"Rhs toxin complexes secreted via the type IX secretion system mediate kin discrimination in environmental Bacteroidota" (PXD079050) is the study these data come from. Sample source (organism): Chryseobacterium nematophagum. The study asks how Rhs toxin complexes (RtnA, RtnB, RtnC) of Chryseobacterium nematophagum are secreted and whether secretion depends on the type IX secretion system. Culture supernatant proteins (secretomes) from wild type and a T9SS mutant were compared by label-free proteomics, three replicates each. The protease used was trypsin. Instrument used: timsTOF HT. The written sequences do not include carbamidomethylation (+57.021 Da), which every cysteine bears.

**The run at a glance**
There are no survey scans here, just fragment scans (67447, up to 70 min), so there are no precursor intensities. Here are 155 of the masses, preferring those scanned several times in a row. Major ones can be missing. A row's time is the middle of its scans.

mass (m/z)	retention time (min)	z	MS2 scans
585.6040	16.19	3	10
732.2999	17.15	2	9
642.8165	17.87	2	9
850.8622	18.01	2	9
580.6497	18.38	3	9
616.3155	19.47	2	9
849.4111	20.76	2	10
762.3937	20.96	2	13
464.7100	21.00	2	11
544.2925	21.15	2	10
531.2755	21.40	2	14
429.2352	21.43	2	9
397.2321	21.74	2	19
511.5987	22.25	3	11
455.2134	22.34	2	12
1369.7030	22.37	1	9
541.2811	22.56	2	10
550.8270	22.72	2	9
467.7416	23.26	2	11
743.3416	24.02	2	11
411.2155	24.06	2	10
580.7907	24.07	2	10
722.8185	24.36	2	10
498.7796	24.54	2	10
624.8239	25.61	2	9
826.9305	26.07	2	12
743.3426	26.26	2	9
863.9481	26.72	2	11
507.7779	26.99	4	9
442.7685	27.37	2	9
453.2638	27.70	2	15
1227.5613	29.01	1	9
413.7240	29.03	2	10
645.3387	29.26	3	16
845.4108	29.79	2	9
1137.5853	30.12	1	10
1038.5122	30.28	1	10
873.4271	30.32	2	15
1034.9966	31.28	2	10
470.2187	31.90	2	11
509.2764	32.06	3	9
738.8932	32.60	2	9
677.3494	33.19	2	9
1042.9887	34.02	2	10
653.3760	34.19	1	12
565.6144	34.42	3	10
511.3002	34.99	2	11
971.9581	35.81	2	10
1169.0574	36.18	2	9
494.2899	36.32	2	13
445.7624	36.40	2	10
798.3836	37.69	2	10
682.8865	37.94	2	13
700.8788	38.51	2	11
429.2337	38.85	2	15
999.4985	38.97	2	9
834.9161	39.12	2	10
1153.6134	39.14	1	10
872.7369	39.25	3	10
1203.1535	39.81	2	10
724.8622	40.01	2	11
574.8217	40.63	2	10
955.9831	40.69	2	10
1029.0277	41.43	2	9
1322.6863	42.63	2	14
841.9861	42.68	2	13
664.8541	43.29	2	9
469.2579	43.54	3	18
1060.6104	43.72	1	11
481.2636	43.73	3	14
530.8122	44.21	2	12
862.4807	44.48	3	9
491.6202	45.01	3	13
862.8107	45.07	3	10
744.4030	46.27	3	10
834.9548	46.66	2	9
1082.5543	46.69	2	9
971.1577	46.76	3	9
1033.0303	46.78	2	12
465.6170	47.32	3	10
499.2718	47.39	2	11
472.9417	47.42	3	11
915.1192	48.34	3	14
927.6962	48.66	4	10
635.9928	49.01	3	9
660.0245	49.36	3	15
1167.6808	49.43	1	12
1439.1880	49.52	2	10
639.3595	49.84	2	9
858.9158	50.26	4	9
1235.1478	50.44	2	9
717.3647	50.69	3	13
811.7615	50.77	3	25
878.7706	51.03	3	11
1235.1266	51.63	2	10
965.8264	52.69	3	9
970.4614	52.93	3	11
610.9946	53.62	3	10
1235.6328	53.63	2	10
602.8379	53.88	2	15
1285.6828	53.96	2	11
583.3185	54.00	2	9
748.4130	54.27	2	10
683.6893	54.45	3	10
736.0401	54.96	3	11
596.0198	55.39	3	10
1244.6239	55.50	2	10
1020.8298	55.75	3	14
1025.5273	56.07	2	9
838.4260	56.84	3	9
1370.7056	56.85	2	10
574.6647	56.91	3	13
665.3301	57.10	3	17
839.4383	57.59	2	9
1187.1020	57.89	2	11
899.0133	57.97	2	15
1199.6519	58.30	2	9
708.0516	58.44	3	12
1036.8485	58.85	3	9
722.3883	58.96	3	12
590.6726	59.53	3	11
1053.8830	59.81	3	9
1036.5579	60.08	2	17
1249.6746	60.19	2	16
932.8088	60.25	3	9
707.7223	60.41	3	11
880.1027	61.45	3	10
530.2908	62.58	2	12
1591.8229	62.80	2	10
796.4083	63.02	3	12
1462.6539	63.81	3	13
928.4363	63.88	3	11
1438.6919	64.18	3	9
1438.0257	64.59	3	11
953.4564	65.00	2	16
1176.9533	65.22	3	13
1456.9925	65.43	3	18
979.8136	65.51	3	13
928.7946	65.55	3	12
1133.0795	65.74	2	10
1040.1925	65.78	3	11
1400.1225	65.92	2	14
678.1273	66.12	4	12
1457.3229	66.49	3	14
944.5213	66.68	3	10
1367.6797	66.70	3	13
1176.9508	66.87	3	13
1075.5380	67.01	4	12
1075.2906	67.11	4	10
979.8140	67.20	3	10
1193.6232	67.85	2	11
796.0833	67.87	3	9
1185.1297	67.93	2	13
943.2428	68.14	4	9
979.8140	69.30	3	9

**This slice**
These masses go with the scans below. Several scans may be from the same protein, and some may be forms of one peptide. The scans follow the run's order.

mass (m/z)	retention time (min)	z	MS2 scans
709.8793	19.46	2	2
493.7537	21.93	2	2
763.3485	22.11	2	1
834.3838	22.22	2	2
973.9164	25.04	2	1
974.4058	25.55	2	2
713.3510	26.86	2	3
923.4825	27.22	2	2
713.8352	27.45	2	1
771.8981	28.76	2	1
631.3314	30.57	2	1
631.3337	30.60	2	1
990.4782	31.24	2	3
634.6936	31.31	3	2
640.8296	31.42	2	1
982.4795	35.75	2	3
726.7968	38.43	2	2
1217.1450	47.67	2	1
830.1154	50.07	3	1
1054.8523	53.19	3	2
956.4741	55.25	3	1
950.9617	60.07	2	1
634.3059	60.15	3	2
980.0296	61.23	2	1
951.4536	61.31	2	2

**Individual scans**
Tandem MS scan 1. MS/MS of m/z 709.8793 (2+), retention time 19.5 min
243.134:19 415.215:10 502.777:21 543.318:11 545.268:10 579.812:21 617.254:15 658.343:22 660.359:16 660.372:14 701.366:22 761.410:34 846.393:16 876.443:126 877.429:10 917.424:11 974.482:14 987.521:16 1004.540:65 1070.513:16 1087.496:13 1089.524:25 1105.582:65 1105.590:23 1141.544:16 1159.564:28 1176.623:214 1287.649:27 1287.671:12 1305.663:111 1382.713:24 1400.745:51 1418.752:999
Likeliest peptide: IEATKDTTNNALK
Probability: 0.99
Annotated peaks:
243.134  b2
415.215  b4
502.777  y9(2+)
543.318  b5
579.812  y11-H2O(2+)
658.343  b6
660.372  y6
701.366  precursor-NH3(2+)
761.410  y7
876.443  y8
974.482  b9
987.521  y9-NH3
1004.540  y9
1070.513  b10-H2O
1105.582  y10
1141.544  b11-H2O
1159.564  b11
1176.623  y11
1287.649  y12-H2O
1305.663  y12
1418.752  precursor

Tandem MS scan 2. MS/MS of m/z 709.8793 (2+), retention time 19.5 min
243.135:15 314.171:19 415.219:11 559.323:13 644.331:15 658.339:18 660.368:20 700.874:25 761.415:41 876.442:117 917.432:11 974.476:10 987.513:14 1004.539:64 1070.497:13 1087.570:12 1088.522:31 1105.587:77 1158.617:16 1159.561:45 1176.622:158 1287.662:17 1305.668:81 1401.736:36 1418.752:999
The same precursor as scan 1 and at about the same time. The peaks in common include that scan's b11, y6, y7, y8, y9, y10, y11 and y12.
Likeliest peptide: IEATKDTTNNALK
Probability: 0.99
Annotated peaks:
243.135  b2
314.171  b3
415.219  b4
559.323  y5
644.331  y12-H2O(2+)
658.339  b6
660.368  y6
700.874  precursor-H2O(2+)
761.415  y7
876.442  y8
974.476  b9
987.513  y9-NH3
1004.539  y9
1087.570  y10-H2O
1088.522  b10
1105.587  y10
1158.617  y11-H2O
1159.561  b11
1176.622  y11
1287.662  y12-H2O
1305.668  y12
1418.752  precursor

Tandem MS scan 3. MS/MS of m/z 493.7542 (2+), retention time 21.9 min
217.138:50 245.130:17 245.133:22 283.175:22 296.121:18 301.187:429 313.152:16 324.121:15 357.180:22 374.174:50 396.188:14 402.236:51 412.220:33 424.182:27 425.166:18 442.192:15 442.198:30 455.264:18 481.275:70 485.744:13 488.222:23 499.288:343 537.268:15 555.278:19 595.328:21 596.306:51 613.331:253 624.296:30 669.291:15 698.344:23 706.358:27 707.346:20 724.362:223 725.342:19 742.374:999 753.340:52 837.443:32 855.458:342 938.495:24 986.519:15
Likeliest peptide: MIENPTPGK
Probability: 0.99
Annotated peaks:
217.138  a2
245.133  b2
283.175  y3-H2O
301.187  y3
313.152  internal-NPT
357.180  internal-IEN
374.174  b3
402.236  y4
442.192  internal-ENPT
481.275  y5-H2O
488.222  b4
499.288  y5
596.306  y6-NH3
613.331  y6
669.291  b6-NH3
724.362  y7-H2O
725.342  y7-NH3
742.374  y7
837.443  y8-H2O
855.458  y8

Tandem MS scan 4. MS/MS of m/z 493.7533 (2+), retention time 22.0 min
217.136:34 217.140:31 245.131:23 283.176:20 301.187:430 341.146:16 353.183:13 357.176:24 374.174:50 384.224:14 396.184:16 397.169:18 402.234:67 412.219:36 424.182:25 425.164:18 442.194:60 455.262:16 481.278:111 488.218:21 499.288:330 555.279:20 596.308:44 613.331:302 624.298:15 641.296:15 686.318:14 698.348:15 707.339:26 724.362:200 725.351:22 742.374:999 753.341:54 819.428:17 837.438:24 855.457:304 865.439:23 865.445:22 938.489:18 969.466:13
The same precursor as scan 3 and at about the same time. Shared peaks include that scan's b3, b4, y3, y4, y5, y6, y7 and y8.
Likeliest peptide: MIENPTPGK
Probability: 0.99
Annotated peaks:
217.136  a2
245.131  b2
283.176  y3-H2O
301.187  y3
341.146  internal-ENP
353.183  internal-PTPG
357.176  internal-IEN
374.174  b3
384.224  y4-H2O
402.234  y4
442.194  internal-ENPT
481.278  y5-H2O
488.218  b4
499.288  y5
596.308  y6-NH3
613.331  y6
686.318  b6
724.362  y7-H2O
725.351  y7-NH3
742.374  y7
855.457  y8

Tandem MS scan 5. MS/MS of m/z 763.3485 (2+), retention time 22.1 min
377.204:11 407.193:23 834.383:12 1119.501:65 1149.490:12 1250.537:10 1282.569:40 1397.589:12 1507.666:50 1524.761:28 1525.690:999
Likeliest peptide: KDYPNCEEITEK
Probability: 0.90
Annotated peaks:
377.204  y3
407.193  b3
1119.501  y9
1149.490  b9
1250.537  b10
1282.569  y10
1397.589  y11
1525.690  precursor

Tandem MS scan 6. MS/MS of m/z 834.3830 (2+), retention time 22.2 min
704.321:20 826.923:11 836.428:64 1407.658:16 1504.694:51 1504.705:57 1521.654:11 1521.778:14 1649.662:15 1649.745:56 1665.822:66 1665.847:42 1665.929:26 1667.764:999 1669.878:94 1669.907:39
Likeliest peptide: YPNCEEITEKQEK
Probability: 0.85
Annotated peaks:
704.321  y11(2+)
1407.658  y11
1504.694  y12
1521.654  b12
1667.764  precursor

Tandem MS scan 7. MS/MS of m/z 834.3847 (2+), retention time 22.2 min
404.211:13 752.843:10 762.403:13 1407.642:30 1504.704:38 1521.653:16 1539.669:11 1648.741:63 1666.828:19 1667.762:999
Same precursor as scan 6 and at about the same time. The peaks in common include that scan's b12, y11 and y12.
Likeliest peptide: YPNCEEITEKQEK
Probability: 0.90
Annotated peaks:
404.211  y3
752.843  y12(2+)
762.403  y6
1407.642  y11
1504.704  y12
1521.653  b12
1667.762  precursor

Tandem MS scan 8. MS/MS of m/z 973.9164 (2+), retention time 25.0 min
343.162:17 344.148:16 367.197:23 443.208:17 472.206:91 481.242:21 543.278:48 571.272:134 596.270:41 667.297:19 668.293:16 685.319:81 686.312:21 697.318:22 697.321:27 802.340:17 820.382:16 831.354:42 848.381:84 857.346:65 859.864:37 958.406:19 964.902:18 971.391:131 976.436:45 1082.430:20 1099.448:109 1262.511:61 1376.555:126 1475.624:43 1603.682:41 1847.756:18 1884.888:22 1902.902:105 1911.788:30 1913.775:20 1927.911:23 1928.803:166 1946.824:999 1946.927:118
Likeliest peptide: VEDQVNYQNCTDNGYK
Probability: 0.99
Annotated peaks:
343.162  internal-DQV
344.148  b3
367.197  y3
472.206  b4
481.242  y4
543.278  a5
571.272  b5
596.270  y5
667.297  b6-H2O
668.293  b6-NH3
685.319  b6
697.318  y6
802.340  y13(2+)
820.382  a7
831.354  b7-NH3
848.381  b7
857.346  y7
859.864  y14(2+)
964.902  precursor-H2O(2+)
971.391  y8
976.436  b8
1082.430  y9-NH3
1099.448  y9
1262.511  y10
1376.555  y11
1475.624  y12
1603.682  y13
1847.756  y15
1946.824  precursor

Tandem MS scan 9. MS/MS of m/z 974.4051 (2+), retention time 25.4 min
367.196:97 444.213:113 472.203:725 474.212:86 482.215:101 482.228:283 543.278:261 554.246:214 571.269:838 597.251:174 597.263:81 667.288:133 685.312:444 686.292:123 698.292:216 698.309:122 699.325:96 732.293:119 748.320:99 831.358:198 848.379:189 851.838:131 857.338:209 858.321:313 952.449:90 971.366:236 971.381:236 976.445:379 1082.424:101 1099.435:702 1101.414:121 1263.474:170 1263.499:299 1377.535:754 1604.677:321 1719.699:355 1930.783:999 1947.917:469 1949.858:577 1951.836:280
Against scan 8, this peptide measures about 0.98 Da heavier. Shared peaks include that scan's b4, b5, b6, b7, b8 and y3. Shifted by that mass: scan 8's y4 to 482.228, y5 to 597.251, y6 to 698.292, y7 to 858.321, y10 to 1263.499.
Likeliest peptide: VEDQVNYQNCTDN[Deamidated]GYK
Probability: 0.98
Annotated peaks:
367.196  y3
472.203  b4
482.228  y4
543.278  a5
554.246  b5-NH3
571.269  b5
597.251  y5
685.312  b6
698.292  y6
831.358  b7-NH3
848.379  b7
851.838  y14-NH3(2+)
858.321  y7
976.445  b8
1082.424  y9-H2O
1263.499  y10
1377.535  y11
1604.677  y13
1719.699  y14

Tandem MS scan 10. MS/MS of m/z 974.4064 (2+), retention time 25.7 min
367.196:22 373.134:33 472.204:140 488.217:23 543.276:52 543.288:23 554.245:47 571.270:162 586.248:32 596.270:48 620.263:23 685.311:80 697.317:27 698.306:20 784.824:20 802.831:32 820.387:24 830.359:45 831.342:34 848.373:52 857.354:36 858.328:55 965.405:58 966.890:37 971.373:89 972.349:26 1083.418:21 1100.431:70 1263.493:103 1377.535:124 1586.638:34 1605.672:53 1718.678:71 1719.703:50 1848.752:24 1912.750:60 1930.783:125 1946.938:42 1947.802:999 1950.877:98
The same precursor as scan 9 and at about the same time. A modification may sit on another residue here, which would move the fragments between the two sites. Shared peaks include scan 9's b4, b5, b6, b7, y3, y10, y11 and y14.
Likeliest peptide: VEDQVNYQ[Deamidated]NCTDNGYK
Probability: 0.75
Also possible: VEDQVNYQNCTDN[Deamidated]GYK, probability 0.10; VEDQVNYQN[Deamidated]CTDNGYK, probability 0.10
Annotated peaks, assuming the first:
367.196  y3
373.134  internal-EDQ
472.204  b4
543.276  a5
554.245  b5-NH3
571.270  b5
596.270  y5
685.311  b6
697.317  y6
802.831  y13(2+)
820.387  a7
830.359  b7-H2O
831.342  b7-NH3
848.373  b7
857.354  y7
965.405  precursor-H2O(2+)
971.373  y8
1083.418  y9-NH3
1100.431  y9
1263.493  y10
1377.535  y11
1586.638  y13-H2O
1719.703  y14
1848.752  y15
1947.802  precursor

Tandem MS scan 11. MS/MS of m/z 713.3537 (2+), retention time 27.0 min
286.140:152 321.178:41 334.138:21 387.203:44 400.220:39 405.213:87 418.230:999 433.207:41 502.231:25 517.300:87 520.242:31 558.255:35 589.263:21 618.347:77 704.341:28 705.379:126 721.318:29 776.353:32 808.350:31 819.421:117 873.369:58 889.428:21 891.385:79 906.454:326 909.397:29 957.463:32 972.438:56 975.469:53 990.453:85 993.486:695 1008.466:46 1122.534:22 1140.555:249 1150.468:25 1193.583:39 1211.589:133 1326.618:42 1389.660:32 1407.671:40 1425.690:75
Likeliest peptide: VDAFSSNSTVPSSK
Probability: 0.99
Annotated peaks:
286.140  b3
321.178  y3
334.138  internal-DAF
400.220  y4-H2O
405.213  a4
418.230  y4
433.207  b4
502.231  b5-H2O
517.300  y5
520.242  b5
589.263  b6-H2O
618.347  y6
704.341  precursor-H2O(2+)
705.379  y7
721.318  b7
808.350  b8
819.421  y8
889.428  y9-NH3
891.385  b9-H2O
906.454  y9
909.397  b9
975.469  y10-H2O
990.453  b10-H2O
993.486  y10
1008.466  b10
1122.534  y11-H2O
1140.555  y11
1193.583  y12-H2O
1211.589  y12
1326.618  y13
1425.690  precursor

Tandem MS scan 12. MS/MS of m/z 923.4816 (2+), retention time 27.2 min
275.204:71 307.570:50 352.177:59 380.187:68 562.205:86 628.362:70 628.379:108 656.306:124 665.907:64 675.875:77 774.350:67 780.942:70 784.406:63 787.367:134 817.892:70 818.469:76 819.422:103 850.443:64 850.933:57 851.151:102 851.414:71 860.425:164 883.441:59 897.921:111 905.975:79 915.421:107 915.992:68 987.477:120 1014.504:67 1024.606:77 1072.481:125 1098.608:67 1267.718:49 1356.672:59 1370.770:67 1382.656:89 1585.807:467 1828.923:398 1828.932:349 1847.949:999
Likeliest peptide: FICGTQDIHKELEKK
Probability: 0.90
Annotated peaks:
275.204  y2
628.362  y5-H2O
656.306  b11-H2O(2+)
675.875  y11-H2O(2+)
784.406  y13-H2O(2+)
850.443  b14(2+)
1024.606  y8
1072.481  b9
1267.718  y10
1585.807  y13

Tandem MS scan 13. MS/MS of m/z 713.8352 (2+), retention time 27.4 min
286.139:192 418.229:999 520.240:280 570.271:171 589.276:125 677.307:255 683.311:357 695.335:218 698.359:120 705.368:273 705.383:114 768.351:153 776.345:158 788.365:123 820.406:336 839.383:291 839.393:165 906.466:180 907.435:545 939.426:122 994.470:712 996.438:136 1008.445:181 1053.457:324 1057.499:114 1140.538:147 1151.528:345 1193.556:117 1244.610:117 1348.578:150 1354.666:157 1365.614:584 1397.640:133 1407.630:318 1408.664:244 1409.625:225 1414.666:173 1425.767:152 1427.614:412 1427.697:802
Compared with scan 11, the neutral mass is about 0.96 Da heavier. Recurring here: that scan's b3, b5, y4 and y7. Shifted by that mass: scan 11's y9 to 907.435, y10 to 994.470.
Likeliest peptide: VDAFSSN[Deamidated]STVPSSK
Probability: 0.90
Annotated peaks:
286.139  b3
418.229  y4
520.240  b5
705.383  y7
820.406  y8
907.435  y9
994.470  y10

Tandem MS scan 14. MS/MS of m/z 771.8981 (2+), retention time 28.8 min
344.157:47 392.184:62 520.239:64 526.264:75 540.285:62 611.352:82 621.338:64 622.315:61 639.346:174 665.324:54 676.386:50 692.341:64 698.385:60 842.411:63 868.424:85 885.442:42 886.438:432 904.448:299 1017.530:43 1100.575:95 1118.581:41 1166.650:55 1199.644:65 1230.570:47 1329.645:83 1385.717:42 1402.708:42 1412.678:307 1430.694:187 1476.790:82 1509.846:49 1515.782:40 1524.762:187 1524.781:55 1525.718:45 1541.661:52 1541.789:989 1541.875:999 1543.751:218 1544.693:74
Likeliest peptide: SNQLANYLLDTYK
Probability: 0.90
Annotated peaks:
622.315  y5-NH3
639.346  y5
886.438  b8-H2O
904.448  b8
1017.530  b9
1100.575  y9

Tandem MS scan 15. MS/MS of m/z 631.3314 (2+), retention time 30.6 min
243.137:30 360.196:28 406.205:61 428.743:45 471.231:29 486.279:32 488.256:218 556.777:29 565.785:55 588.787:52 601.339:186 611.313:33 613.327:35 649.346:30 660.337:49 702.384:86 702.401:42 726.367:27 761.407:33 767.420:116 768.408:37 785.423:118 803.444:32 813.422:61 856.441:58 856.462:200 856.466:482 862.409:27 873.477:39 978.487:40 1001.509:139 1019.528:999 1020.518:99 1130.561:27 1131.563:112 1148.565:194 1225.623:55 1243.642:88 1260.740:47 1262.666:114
Likeliest peptide: LEYAT[Dehydrated]TLQNAR
Probability: 0.85
Annotated peaks:
243.137  b2
360.196  y3
406.205  b3
428.743  y8(2+)
471.231  y4-NH3
488.256  y4
565.785  y10-H2O(2+)
601.339  y5
702.384  y6
767.420  y7-H2O
768.408  y7-NH3
785.423  y7
856.462  y8
1001.509  y9-H2O
1019.528  y9
1130.561  y10-H2O
1131.563  y10-NH3
1148.565  y10

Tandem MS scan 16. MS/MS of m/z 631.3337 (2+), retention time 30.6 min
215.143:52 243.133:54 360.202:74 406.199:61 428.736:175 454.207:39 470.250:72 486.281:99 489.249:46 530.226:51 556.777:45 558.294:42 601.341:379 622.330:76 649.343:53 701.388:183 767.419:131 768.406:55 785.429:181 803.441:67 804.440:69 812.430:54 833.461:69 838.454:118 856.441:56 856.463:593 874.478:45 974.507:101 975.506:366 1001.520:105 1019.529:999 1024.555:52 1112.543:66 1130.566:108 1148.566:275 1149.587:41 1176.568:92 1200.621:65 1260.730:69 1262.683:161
Likeliest peptide: LEYATT[Dehydrated]LQNAR
Probability: 0.45
Also possible: LEYAT[Dehydrated]TLQNAR, probability 0.45
Annotated peaks, assuming the first:
215.143  a2
243.133  b2
360.202  y3
406.199  b3
428.736  y8(2+)
470.250  y4-H2O
601.341  y5
622.330  precursor-H2O(2+)
767.419  y7-H2O
768.406  y7-NH3
785.429  y7
838.454  y8-H2O
856.463  y8
1001.520  y9-H2O
1019.529  y9
1130.566  y10-H2O
1148.566  y10

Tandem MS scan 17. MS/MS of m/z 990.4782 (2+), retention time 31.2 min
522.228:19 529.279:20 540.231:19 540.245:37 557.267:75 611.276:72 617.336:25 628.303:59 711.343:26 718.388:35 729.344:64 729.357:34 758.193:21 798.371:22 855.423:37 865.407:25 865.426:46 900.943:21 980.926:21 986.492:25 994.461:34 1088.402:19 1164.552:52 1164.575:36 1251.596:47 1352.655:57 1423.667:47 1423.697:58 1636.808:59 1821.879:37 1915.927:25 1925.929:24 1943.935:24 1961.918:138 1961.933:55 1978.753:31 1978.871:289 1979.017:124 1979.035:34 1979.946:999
Likeliest peptide: ASNAGGVATSGLEM[Oxidation]TQNSIR
Probability: 0.99
Annotated peaks:
540.245  b7-NH3
557.267  b7
611.276  b8-NH3
617.336  y5
628.303  b8
711.343  b9-H2O
718.388  y6
729.357  b9
798.371  b10-H2O
865.426  y7
986.492  b12
994.461  y8
1164.575  y10
1251.596  y11
1352.655  y12
1423.697  y13
1636.808  y16
1821.879  y18
1979.946  precursor

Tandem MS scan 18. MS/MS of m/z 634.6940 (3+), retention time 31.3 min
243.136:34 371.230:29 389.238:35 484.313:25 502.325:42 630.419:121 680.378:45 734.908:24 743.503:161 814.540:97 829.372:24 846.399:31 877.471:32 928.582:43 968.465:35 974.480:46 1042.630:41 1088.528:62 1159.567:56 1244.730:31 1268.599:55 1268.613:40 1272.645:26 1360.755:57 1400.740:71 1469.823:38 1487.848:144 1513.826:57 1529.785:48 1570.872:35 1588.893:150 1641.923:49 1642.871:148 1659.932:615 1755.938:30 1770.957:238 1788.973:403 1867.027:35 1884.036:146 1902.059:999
Compared with scan 1, the neutral mass is about 483.32 Da heavier. Shared peaks include scan 1's b2, b9 and b11. Shifted by that mass: that scan's y7 to 1244.730 (y11 here), y9 to 1487.848 (y13 here), y10 to 1588.893 (y14 here), y11 to 1659.932 (y15 here), y12 to 1788.973 (y16 here).
Likeliest peptide: IEATKDTTNNALKIEIK
Probability: 0.99
Annotated peaks:
243.136  b2
371.230  y3-H2O
389.238  y3
484.313  y4-H2O
502.325  y4
630.419  y5
680.378  y12(2+)
743.503  y6
814.540  y7
928.582  y8
974.480  b9
1042.630  y9
1088.528  b10
1159.567  b11
1244.730  y11
1272.645  b12
1400.740  b13
1469.823  y13-H2O
1487.848  y13
1513.826  b14
1570.872  y14-H2O
1588.893  y14
1641.923  y15-H2O
1642.871  b15
1659.932  y15
1755.938  b16
1770.957  y16-H2O
1788.973  y16
1902.059  precursor

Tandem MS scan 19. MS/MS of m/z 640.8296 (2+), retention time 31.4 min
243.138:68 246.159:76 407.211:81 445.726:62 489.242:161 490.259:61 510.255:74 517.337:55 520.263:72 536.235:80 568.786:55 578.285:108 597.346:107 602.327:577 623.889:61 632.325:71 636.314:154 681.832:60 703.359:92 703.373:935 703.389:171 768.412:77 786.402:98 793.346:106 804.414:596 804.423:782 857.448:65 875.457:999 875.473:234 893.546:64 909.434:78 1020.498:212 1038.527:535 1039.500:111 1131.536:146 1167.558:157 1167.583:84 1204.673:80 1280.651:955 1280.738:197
Relative to scan 15, this peptide measures about 19.00 Da heavier. Recurring here: that scan's b2. Shifted by that mass: scan 15's y7 to 804.423, y8 to 875.457, y9 to 1038.527, y10 to 1167.558.
Likeliest peptide: LEYATTLQ[Deamidated]NAR
Probability: 0.55
Also possible: LEYATTLQN[Deamidated]AR, probability 0.45
Annotated peaks, assuming the first:
243.138  b2
246.159  y2
489.242  y4
578.285  b5
602.327  y5
632.325  precursor-NH3(2+)
703.373  y6
786.402  y7-H2O
804.423  y7
857.448  y8-H2O
875.457  y8
1020.498  y9-H2O
1038.527  y9
1167.558  y10
1280.651  precursor

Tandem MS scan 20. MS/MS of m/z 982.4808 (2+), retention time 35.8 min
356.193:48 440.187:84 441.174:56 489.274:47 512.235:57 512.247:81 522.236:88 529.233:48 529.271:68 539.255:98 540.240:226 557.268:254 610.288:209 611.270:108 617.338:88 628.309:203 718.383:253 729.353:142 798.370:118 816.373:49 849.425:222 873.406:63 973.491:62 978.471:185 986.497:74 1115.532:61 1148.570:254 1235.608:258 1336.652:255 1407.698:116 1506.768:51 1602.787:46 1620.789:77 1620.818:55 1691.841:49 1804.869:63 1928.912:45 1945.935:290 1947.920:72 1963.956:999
Against scan 17, this peptide measures about 15.99 Da lighter. The peaks in common include scan 17's b7, b8, b9, b12, y5 and y6. Moved by the same mass: that scan's y7 to 849.425, y8 to 978.471, y10 to 1148.570, y11 to 1235.608, y12 to 1336.652.
Likeliest peptide: ASNAGGVATSGLEMTQNSIR
Probability: 0.99
Annotated peaks:
440.187  b6-H2O
441.174  b6-NH3
489.274  y4
529.271  a7
539.255  b7-H2O
540.240  b7-NH3
557.268  b7
610.288  b8-H2O
611.270  b8-NH3
617.338  y5
628.309  b8
718.383  y6
729.353  b9
798.370  b10-H2O
816.373  b10
849.425  y7
873.406  b11
978.471  y8
986.497  b12
1115.532  b13
1148.570  y10
1235.608  y11
1336.652  y12
1407.698  y13
1506.768  y14
1602.787  y16-H2O
1620.789  y16
1691.841  y17
1963.956  precursor

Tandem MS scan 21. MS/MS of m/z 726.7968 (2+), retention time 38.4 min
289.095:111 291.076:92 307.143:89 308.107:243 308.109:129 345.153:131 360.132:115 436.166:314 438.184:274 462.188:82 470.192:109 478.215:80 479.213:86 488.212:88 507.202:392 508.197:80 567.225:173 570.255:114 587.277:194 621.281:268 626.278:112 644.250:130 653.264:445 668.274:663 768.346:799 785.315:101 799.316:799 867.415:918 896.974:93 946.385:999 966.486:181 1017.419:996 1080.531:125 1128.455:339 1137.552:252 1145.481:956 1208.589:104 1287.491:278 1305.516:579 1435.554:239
Likeliest peptide: FCQAFMTEMCK
Probability: 0.99
Annotated peaks:
289.095  internal-CQ
307.143  y2
308.107  b2
360.132  internal-CQA
436.166  b3
438.184  y3
478.215  internal-QAFM
507.202  b4
567.225  y4
644.250  y10-H2O(2+)
653.264  y10(2+)
668.274  y5
785.315  b6
799.316  y6
946.385  y7
1017.419  y8
1128.455  y9-NH3
1145.481  y9
1287.491  y10-H2O
1305.516  y10
Likely also present: ASSAGNVVFNNSMR, 2+, precursor 727.35. Ions: b6 488.212, b7 587.277, y5 621.281, y6 768.346, y7 867.415, y8 966.486, y9 1080.531, y10 1137.552, y11 1208.589

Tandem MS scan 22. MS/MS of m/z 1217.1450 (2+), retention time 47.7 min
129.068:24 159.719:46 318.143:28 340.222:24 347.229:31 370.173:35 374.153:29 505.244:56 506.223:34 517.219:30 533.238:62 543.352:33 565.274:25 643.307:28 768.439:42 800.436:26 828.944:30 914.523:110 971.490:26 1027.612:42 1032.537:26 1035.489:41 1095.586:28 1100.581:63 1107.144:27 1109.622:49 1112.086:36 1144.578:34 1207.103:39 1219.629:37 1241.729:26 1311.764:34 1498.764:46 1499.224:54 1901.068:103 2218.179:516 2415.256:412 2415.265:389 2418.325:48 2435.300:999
Likeliest peptide: TNPGYPIEYSAVNIGSNLPVTVK
Probability: 0.90
Annotated peaks:
318.143  internal-PGY
347.229  y3
370.173  b4
505.244  a5
533.238  b5
543.352  y5
914.523  y9
1027.612  y10
1032.537  y19(2+)
1035.489  b9
1100.581  y21-H2O(2+)
1311.764  y13
1901.068  y18
2218.179  y21

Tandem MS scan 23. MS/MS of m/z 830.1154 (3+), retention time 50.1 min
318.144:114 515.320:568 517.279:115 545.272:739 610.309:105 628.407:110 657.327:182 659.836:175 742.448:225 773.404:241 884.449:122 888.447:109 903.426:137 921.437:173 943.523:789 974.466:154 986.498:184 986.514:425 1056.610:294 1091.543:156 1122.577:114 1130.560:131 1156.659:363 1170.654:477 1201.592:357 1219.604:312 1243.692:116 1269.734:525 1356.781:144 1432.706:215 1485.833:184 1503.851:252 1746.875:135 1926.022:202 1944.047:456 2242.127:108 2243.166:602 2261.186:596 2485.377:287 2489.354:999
Likeliest peptide: INPGYPIEYTAVNINSNLPATVK
Probability: 0.99
Annotated peaks:
318.144  internal-PGY
515.320  y5
517.279  a5
545.272  b5
628.407  y6
657.327  internal-PGYPIE
742.448  y7
884.449  b8
943.523  y9
1056.610  y10
1122.577  y21-NH3(2+)
1130.560  b10-H2O
1170.654  y11
1201.592  b11-H2O
1219.604  b11
1432.706  b13
1746.875  b16
1926.022  y18-H2O
1944.047  y18
2261.186  y21
Likely also present: KLAASEKSEVIISFPNSEGILEK, 3+, precursor 830.45. Ions: y9 986.514, b11 1156.659, b13 1356.781, b14 1503.851

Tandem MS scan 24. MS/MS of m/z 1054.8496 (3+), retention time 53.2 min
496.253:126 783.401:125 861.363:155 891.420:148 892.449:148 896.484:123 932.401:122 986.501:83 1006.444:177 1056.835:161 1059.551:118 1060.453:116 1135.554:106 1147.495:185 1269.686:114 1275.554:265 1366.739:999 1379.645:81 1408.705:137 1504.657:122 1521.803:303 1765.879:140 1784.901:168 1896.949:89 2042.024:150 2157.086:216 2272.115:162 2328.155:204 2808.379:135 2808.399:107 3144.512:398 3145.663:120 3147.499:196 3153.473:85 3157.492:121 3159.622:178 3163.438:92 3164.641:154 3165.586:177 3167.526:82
Likeliest peptide: SSYPQSQIDPYITSDNPPLYISTVTYGR
Probability: 0.90
Annotated peaks:
496.253  y4
783.401  y7
891.420  b8
892.449  y16(2+)
896.484  y8
1006.444  b9
1059.551  y9
1269.686  y11
1366.739  y12
1379.645  b12
1765.879  y16-H2O
2042.024  y18-H2O
2157.086  y19
2272.115  y20
2808.379  y25-NH3

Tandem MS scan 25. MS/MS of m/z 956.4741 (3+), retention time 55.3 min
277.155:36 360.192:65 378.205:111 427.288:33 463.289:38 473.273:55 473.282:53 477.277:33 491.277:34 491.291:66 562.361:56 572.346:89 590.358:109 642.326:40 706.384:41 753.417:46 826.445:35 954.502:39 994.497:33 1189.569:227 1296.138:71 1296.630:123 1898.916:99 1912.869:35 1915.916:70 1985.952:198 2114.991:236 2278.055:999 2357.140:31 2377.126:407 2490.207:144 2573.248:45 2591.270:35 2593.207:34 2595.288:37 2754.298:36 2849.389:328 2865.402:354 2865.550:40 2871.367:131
Likeliest peptide: LYTLVYESDENESKIEQALNFAYK
Probability: 0.99
Annotated peaks:
277.155  b2
360.192  b3-H2O
378.205  b3
463.289  a4
473.273  b4-H2O
491.291  b4
562.361  a5
572.346  b5-H2O
590.358  b5
642.326  y5
706.384  y12(2+)
753.417  b6
826.445  y7
954.502  y8
1296.138  y22(2+)
1296.630  y22(2+)+i
1898.916  y16
1985.952  y17
2114.991  y18
2278.055  y19
2377.126  y20
2490.207  y21
2573.248  y22-H2O
2591.270  y22
2754.298  y23

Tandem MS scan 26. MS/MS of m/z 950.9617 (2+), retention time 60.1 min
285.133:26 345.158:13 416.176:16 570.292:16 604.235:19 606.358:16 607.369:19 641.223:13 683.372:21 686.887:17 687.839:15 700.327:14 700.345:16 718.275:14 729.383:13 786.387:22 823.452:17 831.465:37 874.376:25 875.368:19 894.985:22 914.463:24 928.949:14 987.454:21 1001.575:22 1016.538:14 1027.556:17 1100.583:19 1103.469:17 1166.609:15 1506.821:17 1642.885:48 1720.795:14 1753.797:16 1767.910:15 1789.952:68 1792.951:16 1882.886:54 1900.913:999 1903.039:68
Likeliest peptide: HFMGMNGVLTLFENYK
Probability: 0.90
Annotated peaks:
285.133  b2
416.176  b3
604.235  b5
700.327  y5
718.275  b6
874.376  b8
914.463  y7
987.454  b9
1027.556  y8
1166.609  y10-NH3
1900.913  precursor

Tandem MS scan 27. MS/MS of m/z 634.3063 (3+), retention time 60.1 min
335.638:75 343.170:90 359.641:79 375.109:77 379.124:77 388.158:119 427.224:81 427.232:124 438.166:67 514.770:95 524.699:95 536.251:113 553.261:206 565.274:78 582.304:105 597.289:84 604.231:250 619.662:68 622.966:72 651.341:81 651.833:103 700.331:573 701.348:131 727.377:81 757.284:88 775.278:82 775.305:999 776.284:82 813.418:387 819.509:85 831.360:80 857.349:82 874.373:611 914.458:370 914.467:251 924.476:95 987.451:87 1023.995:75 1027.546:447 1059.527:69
The same neutral mass as scan 26, at another charge and at about the same time. Recurring here: that scan's b5, b8, b9, y5, y7 and y8.
Likeliest peptide: HFMGMNGVLTLFENYK
Probability: 0.99
Annotated peaks:
359.641  b6(2+)
388.158  b7(2+)
536.251  b10-NH3(2+)
553.261  y4
604.231  b5
700.331  y5
757.284  b7-H2O
775.305  b7
813.418  y6
857.349  b8-NH3
874.373  b8
914.458  y7
987.451  b9
1027.546  y8

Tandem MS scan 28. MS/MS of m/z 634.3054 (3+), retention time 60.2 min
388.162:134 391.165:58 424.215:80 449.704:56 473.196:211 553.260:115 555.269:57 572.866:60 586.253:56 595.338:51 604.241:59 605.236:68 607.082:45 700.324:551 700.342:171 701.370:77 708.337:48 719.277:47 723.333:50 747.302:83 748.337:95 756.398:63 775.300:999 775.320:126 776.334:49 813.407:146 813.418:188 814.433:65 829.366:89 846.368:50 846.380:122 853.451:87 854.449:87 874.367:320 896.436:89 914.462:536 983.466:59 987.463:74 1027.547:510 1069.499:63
Same precursor as scan 27 and at about the same time. The peaks in common include that scan's b7(2+), b8, b9, y4, y5, y6, y7 and y8.
Likeliest peptide: HFMGMNGVLTLFENYK
Probability: 0.99
Annotated peaks:
388.162  b7(2+)
424.215  y3
473.196  b4
553.260  y4
604.241  b5
700.324  y5
747.302  a7
775.300  b7
813.418  y6
846.380  a8
874.367  b8
896.436  y7-H2O
914.462  y7
987.463  b9
1027.547  y8

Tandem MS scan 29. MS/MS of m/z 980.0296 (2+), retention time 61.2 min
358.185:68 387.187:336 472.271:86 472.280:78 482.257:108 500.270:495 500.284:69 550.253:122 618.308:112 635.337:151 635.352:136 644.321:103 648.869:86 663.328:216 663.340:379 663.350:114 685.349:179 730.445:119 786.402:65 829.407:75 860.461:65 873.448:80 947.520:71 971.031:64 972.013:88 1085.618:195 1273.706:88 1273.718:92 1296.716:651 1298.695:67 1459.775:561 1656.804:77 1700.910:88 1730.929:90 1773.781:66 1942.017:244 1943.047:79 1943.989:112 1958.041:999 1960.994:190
Likeliest peptide: NIIQDTPDFAIVLGSGLGK picked at isotope +1
Probability: 0.55
Annotated peaks:
500.284  y6-H2O
685.349  b6
730.445  y8
971.031  precursor-NH3(2+)
1273.718  y13
1730.929  y17

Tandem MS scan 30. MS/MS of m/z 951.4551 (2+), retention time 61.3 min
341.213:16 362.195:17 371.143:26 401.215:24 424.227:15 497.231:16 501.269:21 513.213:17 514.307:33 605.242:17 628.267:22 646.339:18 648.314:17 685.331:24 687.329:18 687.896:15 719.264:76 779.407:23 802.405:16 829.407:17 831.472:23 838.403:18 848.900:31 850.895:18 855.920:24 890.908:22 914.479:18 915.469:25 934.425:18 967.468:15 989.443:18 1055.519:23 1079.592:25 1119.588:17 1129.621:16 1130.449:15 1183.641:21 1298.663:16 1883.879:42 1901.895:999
Likeliest peptide: HFMGMN[Deamidated]GVLTLFENYK
Probability: 0.60
Annotated peaks:
424.227  y3
719.264  b6
914.479  y7
1183.641  y10
1298.663  y11
1901.895  precursor

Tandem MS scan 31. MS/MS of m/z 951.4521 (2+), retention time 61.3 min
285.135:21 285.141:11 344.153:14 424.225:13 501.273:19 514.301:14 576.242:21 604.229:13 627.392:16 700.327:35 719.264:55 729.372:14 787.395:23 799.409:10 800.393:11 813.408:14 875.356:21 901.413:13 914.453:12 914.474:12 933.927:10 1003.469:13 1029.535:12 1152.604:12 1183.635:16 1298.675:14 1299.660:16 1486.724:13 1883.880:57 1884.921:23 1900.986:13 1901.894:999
Relative to scan 26, this peptide measures about 0.98 Da heavier. Shared peaks include scan 26's b2, b5, y5 and y7. Shifted by that mass: scan 26's b6 to 719.264, b8 to 875.356.
Likeliest peptide: HFMGMN[Deamidated]GVLTLFENYK
Probability: 0.99
Annotated peaks:
285.135  b2
424.225  y3
576.242  a5
604.229  b5
700.327  y5
719.264  b6
800.393  y14-H2O(2+)
813.408  y6
875.356  b8
914.453  y7
1183.635  y10
1298.675  y11
1486.724  y13
1901.894  precursor

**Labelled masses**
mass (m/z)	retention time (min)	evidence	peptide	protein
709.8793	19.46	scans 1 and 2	IEATKDTTNNALK	Thiol-activated cytolysin (A0A3M7LGC3)
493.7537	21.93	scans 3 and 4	MIENPTPGK	Thiol-activated cytolysin (A0A3M7LEM4)
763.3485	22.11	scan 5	KDYPNCEEITEK	Thiol-activated cytolysin (A0A3M7LEM4)
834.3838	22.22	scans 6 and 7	YPNCEEITEKQEK	Thiol-activated cytolysin (A0A3M7LEM4)
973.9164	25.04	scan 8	VEDQVNYQNCTDNGYK	Thiol-activated cytolysin (A0A3M7LGC3)
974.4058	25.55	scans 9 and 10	VEDQVNYQNCTDN[Deamidated]GYK	Thiol-activated cytolysin (A0A3M7LGC3)
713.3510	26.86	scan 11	VDAFSSNSTVPSSK	Thiol-activated cytolysin (A0A3M7LEM4)
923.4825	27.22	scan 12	FICGTQDIHKELEKK	kbl
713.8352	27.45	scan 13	VDAFSSN[Deamidated]STVPSSK	Thiol-activated cytolysin (A0A3M7LEM4)
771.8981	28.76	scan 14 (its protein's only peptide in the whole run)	SNQLANYLLDTYK	Amino acid adenylation domain-containing protein (A0A3M7TFR2) (rests on one peptide)
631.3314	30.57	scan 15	LEYAT[Dehydrated]TLQNAR	Thiol-activated cytolysin (A0A3M7LEM4)
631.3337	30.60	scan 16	LEYATT[Dehydrated]LQNAR (site uncertain)	Thiol-activated cytolysin (A0A3M7LEM4)
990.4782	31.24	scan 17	ASNAGGVATSGLEM[Oxidation]TQNSIR	Glutamate dehydrogenase (A0A3M7LH66)
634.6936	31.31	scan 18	IEATKDTTNNALKIEIK	Thiol-activated cytolysin (A0A3M7LGC3)
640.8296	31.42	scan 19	LEYATTLQ[Deamidated]NAR (site uncertain)	Thiol-activated cytolysin (A0A3M7LEM4)
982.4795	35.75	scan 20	ASNAGGVATSGLEMTQNSIR	Glutamate dehydrogenase (A0A3M7LH66)
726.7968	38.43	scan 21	FCQAFMTEMCK	Glutamate dehydrogenase (A0A3M7LH66)
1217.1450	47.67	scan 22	TNPGYPIEYSAVNIGSNLPVTVK	Thiol-activated cytolysin (A0A3M7LGC3)
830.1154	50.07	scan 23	INPGYPIEYTAVNINSNLPATVK	Thiol-activated cytolysin (A0A3M7LEM4)
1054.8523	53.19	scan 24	SSYPQSQIDPYITSDNPPLYISTVTYGR	Thiol-activated cytolysin (A0A3M7LEM4)
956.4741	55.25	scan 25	LYTLVYESDENESKIEQALNFAYK	Thiol-activated cytolysin (A0A3M7LEM4)
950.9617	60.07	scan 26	HFMGMNGVLTLFENYK	Thiol-activated cytolysin (A0A3M7LEM4)
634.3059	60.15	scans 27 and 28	HFMGMNGVLTLFENYK	Thiol-activated cytolysin (A0A3M7LEM4)
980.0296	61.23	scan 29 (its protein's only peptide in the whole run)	NIIQDTPDFAIVLGSGLGK picked at isotope +1 (uncertain)	Purine nucleoside phosphorylase (A0A3M7L7N0), if the peptide is right (rests on one peptide)
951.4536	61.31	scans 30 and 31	HFMGMN[Deamidated]GVLTLFENYK	Thiol-activated cytolysin (A0A3M7LEM4)

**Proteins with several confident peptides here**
- Scans 1, 2, 8, 9, 10, 18 and 22: 4 peptides of Thiol-activated cytolysin (D1632_04110, A0A3M7LGC3). These scans cover residues 355-393 and 517-533 of its 535 residues.
- Scans 3, 4, 5, 6, 7, 11, 13, 15, 16, 19, 23, 24, 25, 26, 27, 28 and 31: 9 peptides of Thiol-activated cytolysin (D1632_04090, A0A3M7LEM4). These scans cover residues 62-76, 124-146, 241-292, 304-314, 355-377 and 475-490 of its 538 residues. Scan 30 may belong here too.
- Scans 17, 20 and 21: 2 peptides of Glutamate dehydrogenase (D1632_02655, A0A3M7LH66). These scans cover residues 149-159 and 375-394 of its 452 residues.